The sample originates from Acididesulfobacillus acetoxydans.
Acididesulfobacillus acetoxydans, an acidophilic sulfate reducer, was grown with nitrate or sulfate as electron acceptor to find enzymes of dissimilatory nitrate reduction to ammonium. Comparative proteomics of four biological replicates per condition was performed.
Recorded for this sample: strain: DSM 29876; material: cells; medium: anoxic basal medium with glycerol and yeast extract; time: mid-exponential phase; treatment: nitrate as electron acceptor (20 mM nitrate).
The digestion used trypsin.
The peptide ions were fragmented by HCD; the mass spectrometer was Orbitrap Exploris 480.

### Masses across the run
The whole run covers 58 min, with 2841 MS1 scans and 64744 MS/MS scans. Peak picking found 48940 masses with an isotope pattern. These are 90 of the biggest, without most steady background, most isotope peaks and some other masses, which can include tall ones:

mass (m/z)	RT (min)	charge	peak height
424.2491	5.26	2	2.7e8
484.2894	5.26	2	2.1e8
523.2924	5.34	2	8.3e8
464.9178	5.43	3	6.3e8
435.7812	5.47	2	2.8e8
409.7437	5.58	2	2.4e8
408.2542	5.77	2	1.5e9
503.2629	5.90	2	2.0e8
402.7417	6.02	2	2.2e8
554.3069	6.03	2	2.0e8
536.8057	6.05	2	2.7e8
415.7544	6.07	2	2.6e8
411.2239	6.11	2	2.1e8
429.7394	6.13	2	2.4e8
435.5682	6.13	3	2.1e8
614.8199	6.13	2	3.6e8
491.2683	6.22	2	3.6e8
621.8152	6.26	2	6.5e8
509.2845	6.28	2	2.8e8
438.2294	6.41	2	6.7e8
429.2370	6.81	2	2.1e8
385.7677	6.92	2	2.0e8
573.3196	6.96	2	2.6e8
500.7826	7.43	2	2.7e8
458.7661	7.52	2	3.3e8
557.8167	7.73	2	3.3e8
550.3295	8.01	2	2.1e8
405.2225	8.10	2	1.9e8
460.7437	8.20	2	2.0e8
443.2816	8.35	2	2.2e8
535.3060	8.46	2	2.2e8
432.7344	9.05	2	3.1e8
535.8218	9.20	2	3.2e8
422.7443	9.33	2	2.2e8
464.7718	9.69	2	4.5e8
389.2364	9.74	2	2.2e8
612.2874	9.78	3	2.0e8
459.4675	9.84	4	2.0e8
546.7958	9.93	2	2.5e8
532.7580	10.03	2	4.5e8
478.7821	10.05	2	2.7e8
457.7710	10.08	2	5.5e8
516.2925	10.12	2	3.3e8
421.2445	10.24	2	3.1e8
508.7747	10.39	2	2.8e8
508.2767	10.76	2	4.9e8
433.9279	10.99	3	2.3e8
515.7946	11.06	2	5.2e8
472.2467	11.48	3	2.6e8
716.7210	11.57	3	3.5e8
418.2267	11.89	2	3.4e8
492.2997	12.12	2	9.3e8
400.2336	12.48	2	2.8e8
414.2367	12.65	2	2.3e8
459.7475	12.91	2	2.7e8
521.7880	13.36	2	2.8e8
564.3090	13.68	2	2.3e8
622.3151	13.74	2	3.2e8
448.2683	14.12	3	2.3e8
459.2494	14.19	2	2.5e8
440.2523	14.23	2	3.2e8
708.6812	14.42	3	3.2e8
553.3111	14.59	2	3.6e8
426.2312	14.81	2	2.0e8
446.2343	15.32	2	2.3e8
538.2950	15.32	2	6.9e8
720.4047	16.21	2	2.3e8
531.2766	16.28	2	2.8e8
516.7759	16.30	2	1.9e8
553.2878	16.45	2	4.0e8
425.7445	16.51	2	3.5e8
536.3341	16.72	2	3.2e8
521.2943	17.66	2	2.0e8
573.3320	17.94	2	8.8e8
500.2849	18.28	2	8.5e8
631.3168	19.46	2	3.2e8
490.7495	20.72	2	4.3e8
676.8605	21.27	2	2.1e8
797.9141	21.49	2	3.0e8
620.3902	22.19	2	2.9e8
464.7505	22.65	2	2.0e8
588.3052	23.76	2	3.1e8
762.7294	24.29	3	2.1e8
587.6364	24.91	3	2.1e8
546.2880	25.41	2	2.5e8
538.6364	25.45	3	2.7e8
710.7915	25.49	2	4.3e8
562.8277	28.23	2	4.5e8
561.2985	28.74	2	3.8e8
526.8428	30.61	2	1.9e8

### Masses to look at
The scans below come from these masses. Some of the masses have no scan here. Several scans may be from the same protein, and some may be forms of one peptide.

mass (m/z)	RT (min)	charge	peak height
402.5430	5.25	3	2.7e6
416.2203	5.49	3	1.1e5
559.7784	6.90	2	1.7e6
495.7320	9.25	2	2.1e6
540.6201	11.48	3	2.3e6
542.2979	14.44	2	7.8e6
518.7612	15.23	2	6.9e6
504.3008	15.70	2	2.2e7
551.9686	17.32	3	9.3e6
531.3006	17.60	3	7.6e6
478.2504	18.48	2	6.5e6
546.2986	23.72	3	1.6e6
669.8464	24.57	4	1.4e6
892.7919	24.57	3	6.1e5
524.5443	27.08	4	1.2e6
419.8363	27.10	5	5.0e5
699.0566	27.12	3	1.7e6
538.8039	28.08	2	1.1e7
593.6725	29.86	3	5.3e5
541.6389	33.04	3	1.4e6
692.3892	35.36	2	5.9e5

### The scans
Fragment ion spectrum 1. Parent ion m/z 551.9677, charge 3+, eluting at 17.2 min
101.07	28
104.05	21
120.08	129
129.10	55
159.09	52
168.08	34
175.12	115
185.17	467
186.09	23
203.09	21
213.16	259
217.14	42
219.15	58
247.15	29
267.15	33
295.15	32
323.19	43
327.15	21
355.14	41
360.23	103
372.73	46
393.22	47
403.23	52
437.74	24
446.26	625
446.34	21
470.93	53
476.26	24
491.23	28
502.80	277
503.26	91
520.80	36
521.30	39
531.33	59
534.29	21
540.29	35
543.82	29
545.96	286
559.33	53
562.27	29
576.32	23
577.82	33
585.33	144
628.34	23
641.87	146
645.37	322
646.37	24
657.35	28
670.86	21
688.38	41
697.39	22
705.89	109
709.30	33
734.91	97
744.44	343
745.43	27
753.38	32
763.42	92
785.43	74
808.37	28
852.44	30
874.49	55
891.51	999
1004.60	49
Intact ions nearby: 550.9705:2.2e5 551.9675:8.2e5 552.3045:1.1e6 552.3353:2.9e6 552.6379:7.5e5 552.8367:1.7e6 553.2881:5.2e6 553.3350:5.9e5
Sequence: QGWLERVPEAANRK [99%]
Source protein: Transcriptional regulator Spx (DEACI_2614, A0A8S0W3U7)
Peaks accounted for:
101.07	28	a1
104.05	21	?
120.08	129	?
129.10	55	y1-H2O
159.09	52	Imm-W
168.08	34	b2-H2O
175.12	115	?
185.17	467	?
186.09	23	b2
203.09	21	?
213.16	259	?
217.14	42	?
219.15	58	?
247.15	29	?
267.15	33	?
295.15	32	?
323.19	43	?
327.15	21	?
355.14	41	b3-NH3
360.23	103	?
372.73	46	?
393.22	47	y7++
403.23	52	?
437.74	24	?
446.26	625	?
446.34	21	?
470.93	53	?
476.26	24	?
491.23	28	?
502.80	277	?
503.26	91	?
520.80	36	y9++
521.30	39	?
531.33	59	?
534.29	21	?
540.29	35	?
543.82	29	?
545.96	286	p-H2O+++
559.33	53	y5
562.27	29	?
576.32	23	y10-H2O++
577.82	33	?
585.33	144	y10++
628.34	23	?
641.87	146	y11++
645.37	322	?
646.37	24	?
657.35	28	?
670.86	21	?
688.38	41	?
697.39	22	?
705.89	109	?
709.30	33	?
734.91	97	y12++
744.44	343	?
745.43	27	?
753.38	32	b6-NH3
763.42	92	y13++
785.43	74	y7
808.37	28	?
852.44	30	b7-NH3
874.49	55	?
891.51	999	?
1004.60	49	?
Probable second peptide in the scan: VIFVNKLDR/2 at m/z 552.34, with 175.12 = y1, 213.16 = b2, 360.23 = b3, 403.23 = y3, 531.33 = y4, 645.37 = y5, 744.44 = y6, 891.51 = y7

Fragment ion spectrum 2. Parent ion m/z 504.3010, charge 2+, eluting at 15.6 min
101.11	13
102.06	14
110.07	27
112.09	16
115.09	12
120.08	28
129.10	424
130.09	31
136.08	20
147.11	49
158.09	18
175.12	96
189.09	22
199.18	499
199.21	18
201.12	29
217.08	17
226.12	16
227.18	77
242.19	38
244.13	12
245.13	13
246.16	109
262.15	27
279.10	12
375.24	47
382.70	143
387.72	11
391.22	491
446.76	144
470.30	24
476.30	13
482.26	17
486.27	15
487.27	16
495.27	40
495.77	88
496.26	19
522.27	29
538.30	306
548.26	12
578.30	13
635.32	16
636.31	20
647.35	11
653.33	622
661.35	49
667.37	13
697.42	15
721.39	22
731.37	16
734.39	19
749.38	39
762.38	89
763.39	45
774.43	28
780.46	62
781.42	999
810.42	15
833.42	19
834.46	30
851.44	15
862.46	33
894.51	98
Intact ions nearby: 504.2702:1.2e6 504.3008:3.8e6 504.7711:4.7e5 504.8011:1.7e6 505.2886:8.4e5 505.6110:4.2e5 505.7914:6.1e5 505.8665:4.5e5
Sequence: LIKDYLSR [99%]
Source protein: Transcriptional regulator Spx (DEACI_2614, A0A8S0W3U7)
Peaks accounted for:
101.11	13	Imm-K
102.06	14	?
110.07	27	?
112.09	16	Imm-R-NH3
115.09	12	?
120.08	28	?
129.10	424	?
130.09	31	?
136.08	20	Imm-Y
147.11	49	?
158.09	18	y1-NH3
175.12	96	y1
189.09	22	?
199.18	499	a2
199.21	18	?
201.12	29	internal LS
217.08	17	?
226.12	16	?
227.18	77	b2
242.19	38	internal IK
244.13	12	internal KD
245.13	13	y2-NH3
246.16	109	?
262.15	27	y2
279.10	12	internal DY
375.24	47	y3
382.70	143	y6-NH3++
387.72	11	?
391.22	491	y6++
446.76	144	?
470.30	24	b4
476.30	13	?
482.26	17	?
486.27	15	?
487.27	16	?
495.27	40	?
495.77	88	?
496.26	19	?
522.27	29	?
538.30	306	y4
548.26	12	?
578.30	13	?
635.32	16	?
636.31	20	?
647.35	11	?
653.33	622	y5
661.35	49	?
667.37	13	?
697.42	15	?
721.39	22	?
731.37	16	?
734.39	19	?
749.38	39	?
762.38	89	?
763.39	45	?
774.43	28	?
780.46	62	?
781.42	999	y6
810.42	15	?
833.42	19	?
834.46	30	?
851.44	15	?
862.46	33	?
894.51	98	y7
Probable second peptide in the scan: DTLRFEAR/2 at m/z 504.27, with 217.08 = b2, 246.16 = y2, 486.27 = b4, 522.27 = y4, 762.38 = b6, 833.42 = b7

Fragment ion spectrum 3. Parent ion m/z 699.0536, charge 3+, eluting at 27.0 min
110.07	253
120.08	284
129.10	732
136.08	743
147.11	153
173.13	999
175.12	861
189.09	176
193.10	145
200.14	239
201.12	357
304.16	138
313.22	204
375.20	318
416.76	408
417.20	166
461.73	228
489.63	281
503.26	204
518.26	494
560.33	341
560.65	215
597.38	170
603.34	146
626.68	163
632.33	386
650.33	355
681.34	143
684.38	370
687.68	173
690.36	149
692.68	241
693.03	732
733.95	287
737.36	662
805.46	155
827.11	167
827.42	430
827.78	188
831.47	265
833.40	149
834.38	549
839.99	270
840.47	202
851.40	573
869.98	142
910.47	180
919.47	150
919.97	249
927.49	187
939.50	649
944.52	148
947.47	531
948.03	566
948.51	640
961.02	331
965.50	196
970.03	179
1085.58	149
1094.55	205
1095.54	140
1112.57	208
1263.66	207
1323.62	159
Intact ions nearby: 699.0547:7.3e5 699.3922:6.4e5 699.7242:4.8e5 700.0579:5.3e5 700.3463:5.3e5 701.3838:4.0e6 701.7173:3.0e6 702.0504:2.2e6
Sequence: TVSEPDRHLVEFAGLLRR [90%]
Source protein: VWA containing CoxE protein (DEACI_0221, A0A8S0W9V6)
Peaks accounted for:
110.07	253	Imm-H
120.08	284	Imm-F
129.10	732	?
136.08	743	?
147.11	153	?
173.13	999	a2
175.12	861	y1
189.09	176	?
193.10	145	?
200.14	239	?
201.12	357	b2
304.16	138	?
313.22	204	?
375.20	318	?
416.76	408	y7++
417.20	166	b4
461.73	228	b8++
489.63	281	?
503.26	204	?
518.26	494	b9++
560.33	341	?
560.65	215	?
597.38	170	y5-NH3
603.34	146	y15+++
626.68	163	?
632.33	386	b11++
650.33	355	?
681.34	143	?
684.38	370	?
687.68	173	?
690.36	149	?
692.68	241	?
693.03	732	?
733.95	287	y12++
737.36	662	?
805.46	155	?
827.11	167	?
827.42	430	?
827.78	188	?
831.47	265	y14-NH3++
833.40	149	?
834.38	549	?
839.99	270	y14++
840.47	202	?
851.40	573	?
869.98	142	?
910.47	180	?
919.47	150	?
919.97	249	?
927.49	187	?
939.50	649	y16-NH3++
944.52	148	?
947.47	531	?
948.03	566	y16++
948.51	640	?
961.02	331	b17++
965.50	196	?
970.03	179	?
1085.58	149	?
1094.55	205	?
1095.54	140	?
1112.57	208	?
1263.66	207	b11
1323.62	159	?

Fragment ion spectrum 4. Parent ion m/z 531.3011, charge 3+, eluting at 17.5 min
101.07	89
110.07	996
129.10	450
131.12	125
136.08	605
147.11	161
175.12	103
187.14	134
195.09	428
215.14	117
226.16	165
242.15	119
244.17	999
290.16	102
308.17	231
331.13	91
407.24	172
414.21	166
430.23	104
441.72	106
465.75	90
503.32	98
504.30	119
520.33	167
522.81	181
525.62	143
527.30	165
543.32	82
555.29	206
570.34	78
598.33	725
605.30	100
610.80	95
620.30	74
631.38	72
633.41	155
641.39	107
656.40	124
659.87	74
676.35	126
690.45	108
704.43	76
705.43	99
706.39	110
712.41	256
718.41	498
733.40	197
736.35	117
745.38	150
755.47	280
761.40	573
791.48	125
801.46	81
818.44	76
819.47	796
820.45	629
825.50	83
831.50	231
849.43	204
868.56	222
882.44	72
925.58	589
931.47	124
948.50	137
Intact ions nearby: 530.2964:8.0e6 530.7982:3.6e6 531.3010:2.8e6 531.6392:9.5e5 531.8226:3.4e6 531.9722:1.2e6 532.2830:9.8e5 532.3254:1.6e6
Sequence: RQELAYLSQDLKK [99%]
Source protein: VWA containing CoxE protein (DEACI_0221, A0A8S0W9V6)
Peaks accounted for:
101.07	89	Imm-Q
110.07	996	?
129.10	450	y1-H2O
131.12	125	?
136.08	605	Imm-Y
147.11	161	y1
175.12	103	?
187.14	134	?
195.09	428	?
215.14	117	?
226.16	165	?
242.15	119	?
244.17	999	?
290.16	102	?
308.17	231	?
331.13	91	internal SQD
407.24	172	?
414.21	166	b3
430.23	104	?
441.72	106	?
465.75	90	?
503.32	98	y4
504.30	119	?
520.33	167	?
522.81	181	?
525.62	143	?
527.30	165	b4
543.32	82	?
555.29	206	?
570.34	78	a5
598.33	725	b5
605.30	100	?
610.80	95	?
620.30	74	?
631.38	72	y5
633.41	155	?
641.39	107	?
656.40	124	?
659.87	74	?
676.35	126	?
690.45	108	?
704.43	76	?
705.43	99	?
706.39	110	?
712.41	256	?
718.41	498	y6
733.40	197	a6
736.35	117	?
745.38	150	?
755.47	280	?
761.40	573	b6
791.48	125	?
801.46	81	?
818.44	76	?
819.47	796	?
820.45	629	?
825.50	83	?
831.50	231	y7
849.43	204	?
868.56	222	?
882.44	72	?
925.58	589	?
931.47	124	?
948.50	137	?
Probable second peptide in the scan: HGIVLLGEPK/2 at m/z 531.82, with 195.09 = b2, 244.17 = y2, 308.17 = b3, 407.24 = b4, 430.23 = y4, 633.41 = b6, 656.40 = y6, 755.47 = y7, 868.56 = y8, 925.58 = y9

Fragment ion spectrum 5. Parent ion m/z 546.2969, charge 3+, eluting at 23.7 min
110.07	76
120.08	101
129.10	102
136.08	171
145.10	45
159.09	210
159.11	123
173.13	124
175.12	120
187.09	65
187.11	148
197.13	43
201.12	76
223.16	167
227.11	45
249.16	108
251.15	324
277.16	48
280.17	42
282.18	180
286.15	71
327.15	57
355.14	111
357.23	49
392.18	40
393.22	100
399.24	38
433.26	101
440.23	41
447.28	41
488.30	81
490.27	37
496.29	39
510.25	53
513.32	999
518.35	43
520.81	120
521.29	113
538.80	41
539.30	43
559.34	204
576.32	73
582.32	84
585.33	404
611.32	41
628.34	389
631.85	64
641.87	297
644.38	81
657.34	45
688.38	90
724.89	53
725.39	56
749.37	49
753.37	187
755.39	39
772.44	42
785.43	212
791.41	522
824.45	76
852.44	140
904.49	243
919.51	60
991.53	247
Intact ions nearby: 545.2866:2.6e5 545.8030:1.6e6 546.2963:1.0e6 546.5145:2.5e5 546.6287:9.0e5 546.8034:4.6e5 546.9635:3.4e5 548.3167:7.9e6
Compared with scan 1, this peptide measures about 17.01 Da lighter. The peaks in common include that scan's y5, y7, y7++, y9++, y10++ and y11++.
Sequence: (pyro)-QGWLERVPEAANRK [99%]
Source protein: Transcriptional regulator Spx (DEACI_2614, A0A8S0W3U7)
Peaks accounted for:
110.07	76	?
120.08	101	?
129.10	102	y1-H2O
136.08	171	?
145.10	45	?
159.09	210	Imm-W
159.11	123	?
173.13	124	?
175.12	120	?
187.09	65	?
187.11	148	?
197.13	43	?
201.12	76	?
223.16	167	?
227.11	45	?
249.16	108	?
251.15	324	?
277.16	48	?
280.17	42	y5++
282.18	180	?
286.15	71	?
327.15	57	a3
355.14	111	b3
357.23	49	?
392.18	40	?
393.22	100	y7++
399.24	38	internal LER
433.26	101	?
440.23	41	?
447.28	41	?
488.30	81	y4
490.27	37	y12+++
496.29	39	?
510.25	53	?
513.32	999	?
518.35	43	?
520.81	120	y9++
521.29	113	?
538.80	41	?
539.30	43	?
559.34	204	y5
576.32	73	y10-H2O++
582.32	84	?
585.33	404	y10++
611.32	41	?
628.34	389	?
631.85	64	?
641.87	297	y11++
644.38	81	?
657.34	45	?
688.38	90	y6
724.89	53	?
725.39	56	?
749.37	49	?
753.37	187	b6
755.39	39	?
772.44	42	?
785.43	212	y7
791.41	522	?
824.45	76	a7
852.44	140	b7
904.49	243	?
919.51	60	?
991.53	247	?
Probable second peptide in the scan: VSLYDPIQR/2 at m/z 545.80, with 175.12 = y1, 187.11 = b2, 513.32 = y4, 628.34 = y5, 791.41 = y6, 904.49 = y7, 991.53 = y8

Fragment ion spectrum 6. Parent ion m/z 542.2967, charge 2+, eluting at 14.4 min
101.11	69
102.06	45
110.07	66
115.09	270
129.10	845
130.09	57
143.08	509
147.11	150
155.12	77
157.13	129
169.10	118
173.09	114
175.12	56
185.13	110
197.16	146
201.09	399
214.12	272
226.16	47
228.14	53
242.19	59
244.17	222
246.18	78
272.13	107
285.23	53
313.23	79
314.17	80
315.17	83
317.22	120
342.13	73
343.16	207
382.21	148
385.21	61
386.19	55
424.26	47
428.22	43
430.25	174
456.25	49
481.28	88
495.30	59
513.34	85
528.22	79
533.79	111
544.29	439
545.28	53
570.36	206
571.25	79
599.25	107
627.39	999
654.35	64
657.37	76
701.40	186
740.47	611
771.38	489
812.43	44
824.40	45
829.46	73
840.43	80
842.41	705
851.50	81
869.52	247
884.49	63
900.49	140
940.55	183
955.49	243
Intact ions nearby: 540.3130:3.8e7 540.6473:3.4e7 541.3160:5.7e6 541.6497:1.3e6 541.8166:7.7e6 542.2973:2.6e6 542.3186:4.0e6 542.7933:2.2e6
Sequence: KIAPEDWPK [99%]
Source protein: VWA containing CoxE protein (DEACI_0221, A0A8S0W9V6)
Peaks accounted for:
101.11	69	a1
102.06	45	Imm-E
110.07	66	?
115.09	270	?
129.10	845	y1-H2O
130.09	57	y1-NH3
143.08	509	?
147.11	150	y1
155.12	77	?
157.13	129	?
169.10	118	?
173.09	114	?
175.12	56	?
185.13	110	?
197.16	146	?
201.09	399	?
214.12	272	?
226.16	47	y2-H2O
228.14	53	?
242.19	59	b2
244.17	222	y2
246.18	78	?
272.13	107	?
285.23	53	a3
313.23	79	b3
314.17	80	?
315.17	83	?
317.22	120	?
342.13	73	internal PED
343.16	207	?
382.21	148	?
385.21	61	?
386.19	55	y6++
424.26	47	?
428.22	43	?
430.25	174	y3
456.25	49	?
481.28	88	?
495.30	59	?
513.34	85	?
528.22	79	internal PEDW
533.79	111	p-NH3++
544.29	439	?
545.28	53	y4
570.36	206	?
571.25	79	?
599.25	107	?
627.39	999	?
654.35	64	b6
657.37	76	?
701.40	186	?
740.47	611	?
771.38	489	y6
812.43	44	a7
824.40	45	y7-H2O
829.46	73	?
840.43	80	b7
842.41	705	y7
851.50	81	?
869.52	247	?
884.49	63	?
900.49	140	?
940.55	183	?
955.49	243	y8
Probable second peptide in the scan: AAAELGGPVAVK/2 at m/z 541.82, with 143.08 = b2, 214.12 = b3, 246.18 = y2, 317.22 = y3, 343.16 = b4, 513.34 = y5, 570.36 = y6, 627.39 = y7, 740.47 = y8, 869.52 = y9, 940.55 = y10

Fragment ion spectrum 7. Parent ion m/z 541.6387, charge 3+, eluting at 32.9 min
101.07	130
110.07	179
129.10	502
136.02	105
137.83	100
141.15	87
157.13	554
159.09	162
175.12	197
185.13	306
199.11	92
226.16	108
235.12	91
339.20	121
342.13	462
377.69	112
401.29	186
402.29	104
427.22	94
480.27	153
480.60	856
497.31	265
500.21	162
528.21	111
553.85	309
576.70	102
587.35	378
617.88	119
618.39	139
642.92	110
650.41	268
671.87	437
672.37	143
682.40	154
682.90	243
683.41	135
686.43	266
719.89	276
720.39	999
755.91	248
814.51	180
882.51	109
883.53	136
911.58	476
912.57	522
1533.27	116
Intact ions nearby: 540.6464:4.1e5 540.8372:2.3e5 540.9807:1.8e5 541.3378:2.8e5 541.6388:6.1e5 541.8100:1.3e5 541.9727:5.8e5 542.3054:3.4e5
Sequence: IAPEDWPKVADLIR [99%]
Source protein: VWA containing CoxE protein (DEACI_0221, A0A8S0W9V6)
Peaks accounted for:
101.07	130	?
110.07	179	?
129.10	502	?
136.02	105	?
137.83	100	?
141.15	87	?
157.13	554	a2
159.09	162	Imm-W
175.12	197	y1
185.13	306	b2
199.11	92	?
226.16	108	?
235.12	91	?
339.20	121	?
342.13	462	internal PED
377.69	112	?
401.29	186	y3
402.29	104	?
427.22	94	?
480.27	153	y12+++
480.60	856	?
497.31	265	?
500.21	162	?
528.21	111	internal PEDW
553.85	309	?
576.70	102	?
587.35	378	y5
617.88	119	?
618.39	139	?
642.92	110	?
650.41	268	?
671.87	437	?
672.37	143	?
682.40	154	?
682.90	243	?
683.41	135	?
686.43	266	y6
719.89	276	y12++
720.39	999	?
755.91	248	?
814.51	180	y7
882.51	109	?
883.53	136	?
911.58	476	y8
912.57	522	y8 13C
1533.27	116	?

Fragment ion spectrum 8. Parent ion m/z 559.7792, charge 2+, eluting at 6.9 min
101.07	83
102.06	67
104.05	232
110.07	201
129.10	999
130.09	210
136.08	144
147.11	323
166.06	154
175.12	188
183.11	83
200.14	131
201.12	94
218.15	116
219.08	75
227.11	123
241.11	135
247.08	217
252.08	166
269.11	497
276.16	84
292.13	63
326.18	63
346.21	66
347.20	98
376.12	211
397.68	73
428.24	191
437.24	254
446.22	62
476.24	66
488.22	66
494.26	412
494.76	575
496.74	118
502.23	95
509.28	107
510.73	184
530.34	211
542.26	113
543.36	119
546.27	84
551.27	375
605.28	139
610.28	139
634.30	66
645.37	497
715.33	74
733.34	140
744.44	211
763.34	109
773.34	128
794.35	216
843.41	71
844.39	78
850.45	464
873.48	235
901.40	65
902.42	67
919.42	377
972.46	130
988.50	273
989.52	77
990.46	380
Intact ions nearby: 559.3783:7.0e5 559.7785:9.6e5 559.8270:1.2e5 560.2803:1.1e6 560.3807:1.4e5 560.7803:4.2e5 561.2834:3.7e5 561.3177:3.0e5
Sequence: KAWQEEAEK [99%]
Source protein: VWA containing CoxE protein (DEACI_0221, A0A8S0W9V6)
Peaks accounted for:
101.07	83	Imm-Q
102.06	67	Imm-E
104.05	232	?
110.07	201	?
129.10	999	y1-H2O
130.09	210	y1-NH3
136.08	144	?
147.11	323	y1
166.06	154	?
175.12	188	?
183.11	83	b2-NH3
200.14	131	b2
201.12	94	?
218.15	116	?
219.08	75	?
227.11	123	?
241.11	135	?
247.08	217	?
252.08	166	?
269.11	497	?
276.16	84	y2
292.13	63	?
326.18	63	?
346.21	66	?
347.20	98	y3
376.12	211	?
397.68	73	?
428.24	191	?
437.24	254	?
446.22	62	?
476.24	66	y4
488.22	66	?
494.26	412	?
494.76	575	?
496.74	118	?
502.23	95	?
509.28	107	?
510.73	184	?
530.34	211	?
542.26	113	?
543.36	119	?
546.27	84	?
551.27	375	p-NH3++
605.28	139	y5
610.28	139	?
634.30	66	?
645.37	497	?
715.33	74	y6-H2O
733.34	140	y6
744.44	211	?
763.34	109	?
773.34	128	?
794.35	216	?
843.41	71	b7
844.39	78	?
850.45	464	?
873.48	235	?
901.40	65	y7-H2O
902.42	67	y7-H2O 13C
919.42	377	y7
972.46	130	b8
988.50	273	?
989.52	77	?
990.46	380	y8
Probable second peptide in the scan: MHGGNIYQAK/2 at m/z 559.77, with 218.15 = y2, 269.11 = b2, 346.21 = y3, 509.28 = y4, 610.28 = b6, 773.34 = b7, 850.45 = y8

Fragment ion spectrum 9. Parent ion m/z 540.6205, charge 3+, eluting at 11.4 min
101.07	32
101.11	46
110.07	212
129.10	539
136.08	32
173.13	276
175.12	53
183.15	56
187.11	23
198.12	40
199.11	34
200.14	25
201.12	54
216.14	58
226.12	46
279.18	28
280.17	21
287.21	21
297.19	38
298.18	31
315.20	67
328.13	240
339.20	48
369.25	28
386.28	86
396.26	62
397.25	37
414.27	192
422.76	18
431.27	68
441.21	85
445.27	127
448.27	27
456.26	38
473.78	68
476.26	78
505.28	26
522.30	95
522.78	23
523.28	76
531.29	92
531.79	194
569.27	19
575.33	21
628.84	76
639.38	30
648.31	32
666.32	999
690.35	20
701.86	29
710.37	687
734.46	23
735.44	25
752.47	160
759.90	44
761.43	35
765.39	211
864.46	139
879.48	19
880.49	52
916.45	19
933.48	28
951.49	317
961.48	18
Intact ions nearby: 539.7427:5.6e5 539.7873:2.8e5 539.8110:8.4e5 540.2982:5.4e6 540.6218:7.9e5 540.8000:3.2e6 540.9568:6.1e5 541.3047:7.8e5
Sequence: TVYARLPEEEKER [99%]
Source protein: VWA containing CoxE protein (DEACI_0221, A0A8S0W9V6)
Peaks accounted for:
101.07	32	?
101.11	46	Imm-K
110.07	212	?
129.10	539	?
136.08	32	Imm-Y
173.13	276	a2
175.12	53	y1
183.15	56	?
187.11	23	?
198.12	40	?
199.11	34	?
200.14	25	?
201.12	54	b2
216.14	58	?
226.12	46	?
279.18	28	?
280.17	21	?
287.21	21	?
297.19	38	?
298.18	31	?
315.20	67	?
328.13	240	?
339.20	48	?
369.25	28	?
386.28	86	?
396.26	62	?
397.25	37	?
414.27	192	?
422.76	18	?
431.27	68	?
441.21	85	?
445.27	127	?
448.27	27	?
456.26	38	?
473.78	68	?
476.26	78	?
505.28	26	?
522.30	95	?
522.78	23	?
523.28	76	?
531.29	92	?
531.79	194	?
569.27	19	?
575.33	21	?
628.84	76	y10++
639.38	30	?
648.31	32	?
666.32	999	?
690.35	20	y5
701.86	29	y11-NH3++
710.37	687	y11++
734.46	23	?
735.44	25	?
752.47	160	?
759.90	44	y12++
761.43	35	?
765.39	211	?
864.46	139	?
879.48	19	?
880.49	52	?
916.45	19	y7
933.48	28	?
951.49	317	?
961.48	18	?
Probable second peptide in the scan: KSVVPQLHGD/2 at m/z 540.30, with 216.14 = b2, 315.20 = b3, 328.13 = y3, 414.27 = b4, 441.21 = y4, 569.27 = y5, 639.38 = b6, 666.32 = y6, 752.47 = b7, 765.39 = y7, 864.46 = y8, 951.49 = y9

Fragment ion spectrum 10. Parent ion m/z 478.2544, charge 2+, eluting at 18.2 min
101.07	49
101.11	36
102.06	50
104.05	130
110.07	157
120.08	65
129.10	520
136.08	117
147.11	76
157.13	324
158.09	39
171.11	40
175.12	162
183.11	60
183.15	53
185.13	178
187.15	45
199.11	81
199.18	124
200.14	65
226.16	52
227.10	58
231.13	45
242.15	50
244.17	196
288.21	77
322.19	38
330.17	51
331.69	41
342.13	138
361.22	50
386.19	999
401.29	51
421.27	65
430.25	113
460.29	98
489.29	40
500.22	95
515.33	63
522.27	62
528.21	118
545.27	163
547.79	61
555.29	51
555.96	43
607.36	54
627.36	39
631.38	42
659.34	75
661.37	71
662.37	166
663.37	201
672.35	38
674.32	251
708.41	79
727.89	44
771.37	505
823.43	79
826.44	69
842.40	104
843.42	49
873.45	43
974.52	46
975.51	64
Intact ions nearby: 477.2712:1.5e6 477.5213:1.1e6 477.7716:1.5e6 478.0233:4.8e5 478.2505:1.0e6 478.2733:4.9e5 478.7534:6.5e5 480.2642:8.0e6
Against scan 6, the neutral mass is about 128.08 Da lighter. Shared peaks include scan 6's y1, y2, y3, y4, y6, y6++ and y7.
Sequence: IAPEDWPK [90%]
Source protein: VWA containing CoxE protein (DEACI_0221, A0A8S0W9V6)
Peaks accounted for:
101.07	49	?
101.11	36	Imm-K
102.06	50	Imm-E
104.05	130	?
110.07	157	?
120.08	65	?
129.10	520	y1-H2O
136.08	117	?
147.11	76	y1
157.13	324	a2
158.09	39	?
171.11	40	?
175.12	162	?
183.11	60	?
183.15	53	?
185.13	178	b2
187.15	45	?
199.11	81	internal PE-CO
199.18	124	?
200.14	65	?
226.16	52	y2-H2O
227.10	58	internal PE
231.13	45	?
242.15	50	?
244.17	196	y2
288.21	77	?
322.19	38	?
330.17	51	?
331.69	41	?
342.13	138	internal PED
361.22	50	?
386.19	999	y6++
401.29	51	?
421.27	65	?
430.25	113	y3
460.29	98	?
489.29	40	?
500.22	95	?
515.33	63	?
522.27	62	?
528.21	118	internal PEDW
545.27	163	y4
547.79	61	?
555.29	51	?
555.96	43	?
607.36	54	?
627.36	39	?
631.38	42	?
659.34	75	?
661.37	71	?
662.37	166	?
663.37	201	?
672.35	38	?
674.32	251	y5
708.41	79	?
727.89	44	?
771.37	505	y6
823.43	79	?
826.44	69	?
842.40	104	y7
843.42	49	?
873.45	43	?
974.52	46	?
975.51	64	?

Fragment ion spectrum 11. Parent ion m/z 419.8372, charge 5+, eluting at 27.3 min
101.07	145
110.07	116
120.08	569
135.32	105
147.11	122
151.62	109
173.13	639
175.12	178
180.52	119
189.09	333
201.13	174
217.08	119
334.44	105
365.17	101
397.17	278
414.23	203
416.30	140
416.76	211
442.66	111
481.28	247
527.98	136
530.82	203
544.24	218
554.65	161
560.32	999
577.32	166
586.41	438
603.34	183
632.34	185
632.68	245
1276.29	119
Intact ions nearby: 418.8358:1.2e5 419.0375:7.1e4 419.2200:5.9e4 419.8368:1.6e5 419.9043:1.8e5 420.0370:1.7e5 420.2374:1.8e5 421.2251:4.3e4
The same neutral mass as scan 3, at another charge and at about the same time. Shared peaks include scan 3's b2, y1, y7++ and y15+++.
Sequence: TVSEPDRHLVEFAGLLRR [90%]
Source protein: VWA containing CoxE protein (DEACI_0221, A0A8S0W9V6)
Peaks accounted for:
101.07	145	?
110.07	116	Imm-H
120.08	569	Imm-F
135.32	105	?
147.11	122	?
151.62	109	?
173.13	639	a2
175.12	178	y1
180.52	119	?
189.09	333	internal SE-CO
201.13	174	b2
217.08	119	internal SE
334.44	105	?
365.17	101	?
397.17	278	?
414.23	203	?
416.30	140	?
416.76	211	y7++
442.66	111	?
481.28	247	y8++
527.98	136	y13+++
530.82	203	y9++
544.24	218	?
554.65	161	?
560.32	999	y14+++
577.32	166	?
586.41	438	?
603.34	183	y15+++
632.34	185	y16+++
632.68	245	?
1276.29	119	?

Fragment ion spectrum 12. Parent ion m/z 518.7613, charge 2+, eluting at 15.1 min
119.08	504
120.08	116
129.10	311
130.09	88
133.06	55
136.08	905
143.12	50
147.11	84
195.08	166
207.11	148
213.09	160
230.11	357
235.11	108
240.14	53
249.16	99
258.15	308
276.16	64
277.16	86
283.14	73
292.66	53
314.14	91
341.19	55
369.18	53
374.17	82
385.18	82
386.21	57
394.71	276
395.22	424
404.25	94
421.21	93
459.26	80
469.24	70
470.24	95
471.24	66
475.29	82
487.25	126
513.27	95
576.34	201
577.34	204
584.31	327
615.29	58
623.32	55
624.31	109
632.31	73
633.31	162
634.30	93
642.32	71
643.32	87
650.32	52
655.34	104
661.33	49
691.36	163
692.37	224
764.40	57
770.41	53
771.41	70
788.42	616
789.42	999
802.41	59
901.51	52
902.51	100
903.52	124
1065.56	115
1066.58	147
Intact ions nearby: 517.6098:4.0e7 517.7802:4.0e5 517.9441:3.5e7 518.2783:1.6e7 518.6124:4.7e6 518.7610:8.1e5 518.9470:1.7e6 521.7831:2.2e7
Sequence: AYFAPPDQK [99%]
Source protein: VWA containing CoxE protein (DEACI_0221, A0A8S0W9V6)
Peaks accounted for:
119.08	504	?
120.08	116	Imm-F
129.10	311	y1-H2O
130.09	88	y1-NH3
133.06	55	?
136.08	905	Imm-Y
143.12	50	?
147.11	84	y1
195.08	166	?
207.11	148	a2
213.09	160	?
230.11	357	?
235.11	108	b2
240.14	53	?
249.16	99	?
258.15	308	y2-NH3
276.16	64	?
277.16	86	?
283.14	73	?
292.66	53	y5++
314.14	91	?
341.19	55	?
369.18	53	?
374.17	82	?
385.18	82	?
386.21	57	?
394.71	276	?
395.22	424	?
404.25	94	?
421.21	93	?
459.26	80	?
469.24	70	y4-H2O
470.24	95	?
471.24	66	?
475.29	82	?
487.25	126	y4
513.27	95	?
576.34	201	?
577.34	204	?
584.31	327	y5
615.29	58	?
623.32	55	?
624.31	109	?
632.31	73	?
633.31	162	?
634.30	93	?
642.32	71	?
643.32	87	?
650.32	52	?
655.34	104	y6
661.33	49	?
691.36	163	?
692.37	224	?
764.40	57	?
770.41	53	?
771.41	70	?
788.42	616	?
789.42	999	?
802.41	59	y7
901.51	52	?
902.51	100	?
903.52	124	?
1065.56	115	?
1066.58	147	?
Probable second peptide in the scan: TQSGIYLPDTAKEK/3 at m/z 517.61, with 230.11 = b2, 276.16 = y2, 374.17 = b4, 404.25 = y3, 475.29 = y4, 576.34 = y5, 650.32 = b6, 691.36 = y6, 788.42 = y7, 901.51 = y8

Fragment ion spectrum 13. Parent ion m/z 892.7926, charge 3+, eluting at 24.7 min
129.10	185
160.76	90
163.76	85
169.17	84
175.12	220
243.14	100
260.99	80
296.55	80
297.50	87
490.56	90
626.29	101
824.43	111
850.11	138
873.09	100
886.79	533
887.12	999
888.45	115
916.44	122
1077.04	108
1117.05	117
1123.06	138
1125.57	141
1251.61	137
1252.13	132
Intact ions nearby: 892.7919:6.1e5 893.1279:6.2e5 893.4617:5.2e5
Sequence: ELALSEEERTVYARLPEEEKER [90%]
Source protein: VWA containing CoxE protein (DEACI_0221, A0A8S0W9V6)
Peaks accounted for:
129.10	185	?
160.76	90	?
163.76	85	?
169.17	84	?
175.12	220	y1
243.14	100	b2
260.99	80	?
296.55	80	?
297.50	87	?
490.56	90	?
626.29	101	?
824.43	111	b14++
850.11	138	?
873.09	100	?
886.79	533	p-H2O+++
887.12	999	p-NH3+++
888.45	115	?
916.44	122	y7
1077.04	108	?
1117.05	117	y18-NH3++
1123.06	138	b19++
1125.57	141	y18++
1251.61	137	?
1252.13	132	?

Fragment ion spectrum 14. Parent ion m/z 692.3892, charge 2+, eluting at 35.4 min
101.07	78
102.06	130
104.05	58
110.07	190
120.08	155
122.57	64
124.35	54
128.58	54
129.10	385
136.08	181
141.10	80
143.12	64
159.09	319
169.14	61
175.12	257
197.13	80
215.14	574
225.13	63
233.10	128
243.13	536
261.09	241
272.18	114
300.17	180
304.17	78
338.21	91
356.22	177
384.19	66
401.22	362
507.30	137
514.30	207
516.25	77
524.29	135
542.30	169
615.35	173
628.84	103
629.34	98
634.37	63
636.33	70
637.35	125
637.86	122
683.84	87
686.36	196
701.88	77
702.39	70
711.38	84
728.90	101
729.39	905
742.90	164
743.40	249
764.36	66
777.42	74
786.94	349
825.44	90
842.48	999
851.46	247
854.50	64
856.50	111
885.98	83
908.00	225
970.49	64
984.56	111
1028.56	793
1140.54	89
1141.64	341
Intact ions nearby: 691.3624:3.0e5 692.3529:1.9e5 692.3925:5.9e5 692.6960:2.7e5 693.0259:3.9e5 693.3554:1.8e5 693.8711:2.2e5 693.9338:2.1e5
Sequence: EILWLNTLPER [99%]
Source protein: VWA containing CoxE protein (DEACI_0221, A0A8S0W9V6)
Peaks accounted for:
101.07	78	?
102.06	130	a1
104.05	58	?
110.07	190	?
120.08	155	?
122.57	64	?
124.35	54	?
128.58	54	?
129.10	385	?
136.08	181	?
141.10	80	?
143.12	64	?
159.09	319	Imm-W
169.14	61	?
175.12	257	y1
197.13	80	?
215.14	574	a2
225.13	63	b2-H2O
233.10	128	?
243.13	536	b2
261.09	241	?
272.18	114	internal LW-CO
300.17	180	internal LW
304.17	78	y2
338.21	91	b3-H2O
356.22	177	b3
384.19	66	y3-NH3
401.22	362	y3
507.30	137	?
514.30	207	y4
516.25	77	?
524.29	135	b4-H2O
542.30	169	b4
615.35	173	y5
628.84	103	?
629.34	98	?
634.37	63	?
636.33	70	?
637.35	125	?
637.86	122	?
683.84	87	?
686.36	196	?
701.88	77	?
702.39	70	?
711.38	84	y6-H2O
728.90	101	?
729.39	905	y6
742.90	164	?
743.40	249	?
764.36	66	?
777.42	74	?
786.94	349	?
825.44	90	y7-NH3
842.48	999	y7
851.46	247	?
854.50	64	?
856.50	111	?
885.98	83	?
908.00	225	?
970.49	64	?
984.56	111	?
1028.56	793	y8
1140.54	89	?
1141.64	341	y9

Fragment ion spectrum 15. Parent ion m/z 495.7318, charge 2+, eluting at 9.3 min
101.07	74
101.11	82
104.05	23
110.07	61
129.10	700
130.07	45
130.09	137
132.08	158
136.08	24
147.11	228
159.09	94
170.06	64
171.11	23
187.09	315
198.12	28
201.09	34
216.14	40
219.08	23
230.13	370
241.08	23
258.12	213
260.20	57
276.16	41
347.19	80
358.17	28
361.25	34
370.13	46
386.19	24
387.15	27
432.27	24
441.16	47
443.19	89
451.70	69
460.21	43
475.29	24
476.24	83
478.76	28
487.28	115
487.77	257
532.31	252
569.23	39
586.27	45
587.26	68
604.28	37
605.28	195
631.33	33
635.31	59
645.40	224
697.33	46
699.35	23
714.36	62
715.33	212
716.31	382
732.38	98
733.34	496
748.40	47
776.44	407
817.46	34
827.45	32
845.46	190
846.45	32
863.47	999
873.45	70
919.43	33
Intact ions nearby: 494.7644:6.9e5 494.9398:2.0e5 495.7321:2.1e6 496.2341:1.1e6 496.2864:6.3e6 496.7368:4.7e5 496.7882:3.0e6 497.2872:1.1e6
Compared with scan 8, this peptide measures about 128.09 Da lighter. The peaks in common include scan 8's y1, y2, y3, y4, y5, y6 and y7.
Sequence: AWQEEAEK [99%]
Source protein: VWA containing CoxE protein (DEACI_0221, A0A8S0W9V6)
Peaks accounted for:
101.07	74	Imm-Q
101.11	82	Imm-K
104.05	23	?
110.07	61	?
129.10	700	y1-H2O
130.07	45	?
130.09	137	y1-NH3
132.08	158	?
136.08	24	?
147.11	228	y1
159.09	94	Imm-W
170.06	64	?
171.11	23	?
187.09	315	?
198.12	28	?
201.09	34	?
216.14	40	?
219.08	23	?
230.13	370	a2
241.08	23	?
258.12	213	b2
260.20	57	?
276.16	41	y2
347.19	80	y3
358.17	28	y6-H2O++
361.25	34	?
370.13	46	?
386.19	24	?
387.15	27	internal QEE
432.27	24	?
441.16	47	?
443.19	89	?
451.70	69	y7-NH3++
460.21	43	y7++
475.29	24	?
476.24	83	y4
478.76	28	?
487.28	115	?
487.77	257	?
532.31	252	?
569.23	39	?
586.27	45	?
587.26	68	?
604.28	37	?
605.28	195	y5
631.33	33	?
635.31	59	?
645.40	224	?
697.33	46	?
699.35	23	?
714.36	62	?
715.33	212	y6-H2O
716.31	382	y6-NH3
732.38	98	?
733.34	496	y6
748.40	47	?
776.44	407	?
817.46	34	?
827.45	32	?
845.46	190	?
846.45	32	?
863.47	999	?
873.45	70	?
919.43	33	y7
Probable second peptide in the scan: KSMIGNTLK/2 at m/z 496.29, with 216.14 = b2, 260.20 = y2, 361.25 = y3, 475.29 = y4, 532.31 = y5, 631.33 = b6, 645.40 = y6, 732.38 = b7, 776.44 = y7, 845.46 = b8, 863.47 = y8

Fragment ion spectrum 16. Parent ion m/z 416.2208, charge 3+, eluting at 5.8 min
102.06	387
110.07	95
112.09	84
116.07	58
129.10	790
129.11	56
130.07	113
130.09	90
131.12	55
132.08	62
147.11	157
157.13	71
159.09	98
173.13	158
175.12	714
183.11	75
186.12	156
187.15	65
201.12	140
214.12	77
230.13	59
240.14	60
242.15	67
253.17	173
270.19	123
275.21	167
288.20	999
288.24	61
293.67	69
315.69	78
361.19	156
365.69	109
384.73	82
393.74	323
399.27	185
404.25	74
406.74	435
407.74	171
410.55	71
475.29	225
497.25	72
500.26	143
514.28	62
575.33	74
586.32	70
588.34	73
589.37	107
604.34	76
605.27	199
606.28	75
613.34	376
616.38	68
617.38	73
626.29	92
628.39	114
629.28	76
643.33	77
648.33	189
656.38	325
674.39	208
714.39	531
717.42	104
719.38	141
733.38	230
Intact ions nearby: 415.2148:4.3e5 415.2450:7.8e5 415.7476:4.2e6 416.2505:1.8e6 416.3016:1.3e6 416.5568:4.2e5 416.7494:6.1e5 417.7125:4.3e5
Against scan 8, this peptide measures about 128.10 Da heavier. The peaks in common include that scan's y1. Shifted by that mass: scan 8's y2 to 404.25 (y3 here), y3 to 475.29 (y4 here), y4 to 604.34 (y5 here), y5 to 733.38 (y6 here).
Sequence: KAWQEEAEKK [99%]
Source protein: VWA containing CoxE protein (DEACI_0221, A0A8S0W9V6)
Peaks accounted for:
102.06	387	Imm-E
110.07	95	?
112.09	84	?
116.07	58	?
129.10	790	y1-H2O
129.11	56	?
130.07	113	?
130.09	90	y1-NH3
131.12	55	?
132.08	62	?
147.11	157	y1
157.13	71	?
159.09	98	Imm-W
173.13	158	?
175.12	714	?
183.11	75	b2-NH3
186.12	156	?
187.15	65	?
201.12	140	?
214.12	77	?
230.13	59	?
240.14	60	?
242.15	67	?
253.17	173	?
270.19	123	?
275.21	167	y2
288.20	999	?
288.24	61	?
293.67	69	y5-H2O++
315.69	78	?
361.19	156	?
365.69	109	?
384.73	82	?
393.74	323	?
399.27	185	?
404.25	74	y3
406.74	435	?
407.74	171	?
410.55	71	p-NH3+++
475.29	225	y4
497.25	72	b4-NH3
500.26	143	?
514.28	62	b4
575.33	74	?
586.32	70	y5-H2O
588.34	73	?
589.37	107	?
604.34	76	y5
605.27	199	?
606.28	75	?
613.34	376	?
616.38	68	?
617.38	73	?
626.29	92	b5-NH3
628.39	114	?
629.28	76	?
643.33	77	b5
648.33	189	?
656.38	325	?
674.39	208	?
714.39	531	?
717.42	104	?
719.38	141	?
733.38	230	y6

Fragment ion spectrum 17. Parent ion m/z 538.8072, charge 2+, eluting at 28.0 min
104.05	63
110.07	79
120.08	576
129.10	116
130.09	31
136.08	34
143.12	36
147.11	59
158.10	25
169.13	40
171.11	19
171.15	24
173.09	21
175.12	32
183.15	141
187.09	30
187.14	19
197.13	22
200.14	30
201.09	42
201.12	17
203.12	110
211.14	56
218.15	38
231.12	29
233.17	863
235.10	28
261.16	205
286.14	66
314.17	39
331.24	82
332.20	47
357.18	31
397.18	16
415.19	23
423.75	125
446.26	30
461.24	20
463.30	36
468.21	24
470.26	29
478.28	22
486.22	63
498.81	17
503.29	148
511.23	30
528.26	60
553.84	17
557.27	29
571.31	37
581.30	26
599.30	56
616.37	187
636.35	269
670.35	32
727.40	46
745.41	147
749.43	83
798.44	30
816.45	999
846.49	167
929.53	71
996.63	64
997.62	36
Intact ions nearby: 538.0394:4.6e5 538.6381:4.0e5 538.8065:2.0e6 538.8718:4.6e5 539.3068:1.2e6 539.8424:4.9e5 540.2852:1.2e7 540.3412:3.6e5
Sequence: FIAELGDLAK [99%]
Source protein: Transcriptional regulator Spx (DEACI_2614, A0A8S0W3U7)
Peaks accounted for:
104.05	63	?
110.07	79	?
120.08	576	Imm-F
129.10	116	y1-H2O
130.09	31	y1-NH3
136.08	34	?
143.12	36	internal LG-CO
147.11	59	y1
158.10	25	?
169.13	40	?
171.11	19	internal LG
171.15	24	?
173.09	21	internal AE-CO
175.12	32	?
183.15	141	?
187.09	30	?
187.14	19	?
197.13	22	?
200.14	30	y2-H2O
201.09	42	internal AE
201.12	17	y2-NH3
203.12	110	?
211.14	56	?
218.15	38	y2
231.12	29	?
233.17	863	a2
235.10	28	?
261.16	205	b2
286.14	66	internal LGD
314.17	39	internal IAE
331.24	82	y3
332.20	47	b3
357.18	31	internal GDLA
397.18	16	?
415.19	23	internal ELGD
423.75	125	?
446.26	30	y4
461.24	20	b4
463.30	36	?
468.21	24	?
470.26	29	?
478.28	22	?
486.22	63	?
498.81	17	?
503.29	148	y5
511.23	30	?
528.26	60	?
553.84	17	?
557.27	29	?
571.31	37	?
581.30	26	?
599.30	56	?
616.37	187	y6
636.35	269	?
670.35	32	?
727.40	46	y7-H2O
745.41	147	y7
749.43	83	?
798.44	30	y8-H2O
816.45	999	y8
846.49	167	?
929.53	71	y9
996.63	64	?
997.62	36	?

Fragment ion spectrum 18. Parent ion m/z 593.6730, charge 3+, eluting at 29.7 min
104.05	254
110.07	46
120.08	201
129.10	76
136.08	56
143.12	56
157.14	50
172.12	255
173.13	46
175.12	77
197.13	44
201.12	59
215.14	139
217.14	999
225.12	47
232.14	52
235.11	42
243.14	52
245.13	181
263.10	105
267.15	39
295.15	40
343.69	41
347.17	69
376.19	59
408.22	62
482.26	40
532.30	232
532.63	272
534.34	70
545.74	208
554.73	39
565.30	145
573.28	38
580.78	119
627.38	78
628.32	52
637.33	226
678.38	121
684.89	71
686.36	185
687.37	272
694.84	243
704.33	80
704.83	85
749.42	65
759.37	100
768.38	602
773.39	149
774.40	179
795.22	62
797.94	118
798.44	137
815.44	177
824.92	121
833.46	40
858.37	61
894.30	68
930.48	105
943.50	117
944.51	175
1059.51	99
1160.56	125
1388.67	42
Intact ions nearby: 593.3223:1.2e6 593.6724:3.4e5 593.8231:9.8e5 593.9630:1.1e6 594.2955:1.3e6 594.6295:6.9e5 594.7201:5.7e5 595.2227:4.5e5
Against scan 7, this peptide measures about 156.10 Da heavier. The peaks in common include that scan's y1. Shifted by that mass, divided by the ion's charge: that scan's y12++ to 797.94 (y13++ here), y12+++ to 532.30 (y13+++ here).
Sequence: IAPEDWPKVADLIRR [90%]
Source protein: VWA containing CoxE protein (DEACI_0221, A0A8S0W9V6)
Peaks accounted for:
104.05	254	?
110.07	46	?
120.08	201	?
129.10	76	?
136.08	56	?
143.12	56	?
157.14	50	a2
172.12	255	?
173.13	46	?
175.12	77	y1
197.13	44	?
201.12	59	?
215.14	139	?
217.14	999	?
225.12	47	?
232.14	52	?
235.11	42	?
243.14	52	?
245.13	181	?
263.10	105	?
267.15	39	?
295.15	40	?
343.69	41	?
347.17	69	?
376.19	59	?
408.22	62	?
482.26	40	?
532.30	232	y13+++
532.63	272	y13+++ 13C
534.34	70	y9++
545.74	208	?
554.73	39	?
565.30	145	?
573.28	38	?
580.78	119	?
627.38	78	y10++
628.32	52	?
637.33	226	?
678.38	121	?
684.89	71	y11++
686.36	185	?
687.37	272	?
694.84	243	?
704.33	80	?
704.83	85	?
749.42	65	y12++
759.37	100	?
768.38	602	?
773.39	149	?
774.40	179	?
795.22	62	?
797.94	118	y13++
798.44	137	y13++ 13C
815.44	177	?
824.92	121	?
833.46	40	y14++
858.37	61	?
894.30	68	?
930.48	105	?
943.50	117	?
944.51	175	?
1059.51	99	?
1160.56	125	?
1388.67	42	?
Probable second peptide in the scan: MIFDLTEDHIMMRK/3 at m/z 593.96, with 245.13 = b2, 565.30 = y4, 678.38 = y5, 815.44 = y6, 1059.51 = y8, 1160.56 = y9, 1388.67 = y11

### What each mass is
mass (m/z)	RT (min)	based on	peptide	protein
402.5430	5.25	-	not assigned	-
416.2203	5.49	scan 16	KAWQEEAEKK	VWA containing CoxE protein (A0A8S0W9V6)
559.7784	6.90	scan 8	KAWQEEAEK	VWA containing CoxE protein (A0A8S0W9V6)
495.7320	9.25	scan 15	AWQEEAEK	VWA containing CoxE protein (A0A8S0W9V6)
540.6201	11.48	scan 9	TVYARLPEEEKER	VWA containing CoxE protein (A0A8S0W9V6)
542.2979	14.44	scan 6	KIAPEDWPK	VWA containing CoxE protein (A0A8S0W9V6)
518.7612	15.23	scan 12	AYFAPPDQK	VWA containing CoxE protein (A0A8S0W9V6)
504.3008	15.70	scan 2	LIKDYLSR	Transcriptional regulator Spx (A0A8S0W3U7)
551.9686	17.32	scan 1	QGWLERVPEAANRK	Transcriptional regulator Spx (A0A8S0W3U7)
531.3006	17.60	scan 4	RQELAYLSQDLKK	VWA containing CoxE protein (A0A8S0W9V6)
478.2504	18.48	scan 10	IAPEDWPK	VWA containing CoxE protein (A0A8S0W9V6)
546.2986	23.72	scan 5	(pyro)-QGWLERVPEAANRK	Transcriptional regulator Spx (A0A8S0W3U7)
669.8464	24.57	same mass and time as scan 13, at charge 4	ELALSEEERTVYARLPEEEKER	VWA containing CoxE protein (A0A8S0W9V6)
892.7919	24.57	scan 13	ELALSEEERTVYARLPEEEKER	VWA containing CoxE protein (A0A8S0W9V6)
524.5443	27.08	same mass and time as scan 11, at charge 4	TVSEPDRHLVEFAGLLRR	VWA containing CoxE protein (A0A8S0W9V6)
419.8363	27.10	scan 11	TVSEPDRHLVEFAGLLRR	VWA containing CoxE protein (A0A8S0W9V6)
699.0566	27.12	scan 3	TVSEPDRHLVEFAGLLRR	VWA containing CoxE protein (A0A8S0W9V6)
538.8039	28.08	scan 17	FIAELGDLAK	Transcriptional regulator Spx (A0A8S0W3U7)
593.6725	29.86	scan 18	IAPEDWPKVADLIRR	VWA containing CoxE protein (A0A8S0W9V6)
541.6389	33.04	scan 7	IAPEDWPKVADLIR	VWA containing CoxE protein (A0A8S0W9V6)
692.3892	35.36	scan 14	EILWLNTLPER	VWA containing CoxE protein (A0A8S0W9V6)

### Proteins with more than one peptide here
- Scans 1, 2, 5 and 17: 3 peptides of Transcriptional regulator Spx (DEACI_2614, A0A8S0W3U7). These scans cover residues 234-241, 319-328 and 337-350 of its 355 residues.
- Scans 3, 4, 6, 7, 8, 9, 10, 11, 12, 13, 14, 15, 16 and 18: 13 peptides of VWA containing CoxE protein (DEACI_0221, A0A8S0W9V6). These scans cover residues 3-20, 72-90, 111-132, 198-225 and 400-410 of its 445 residues.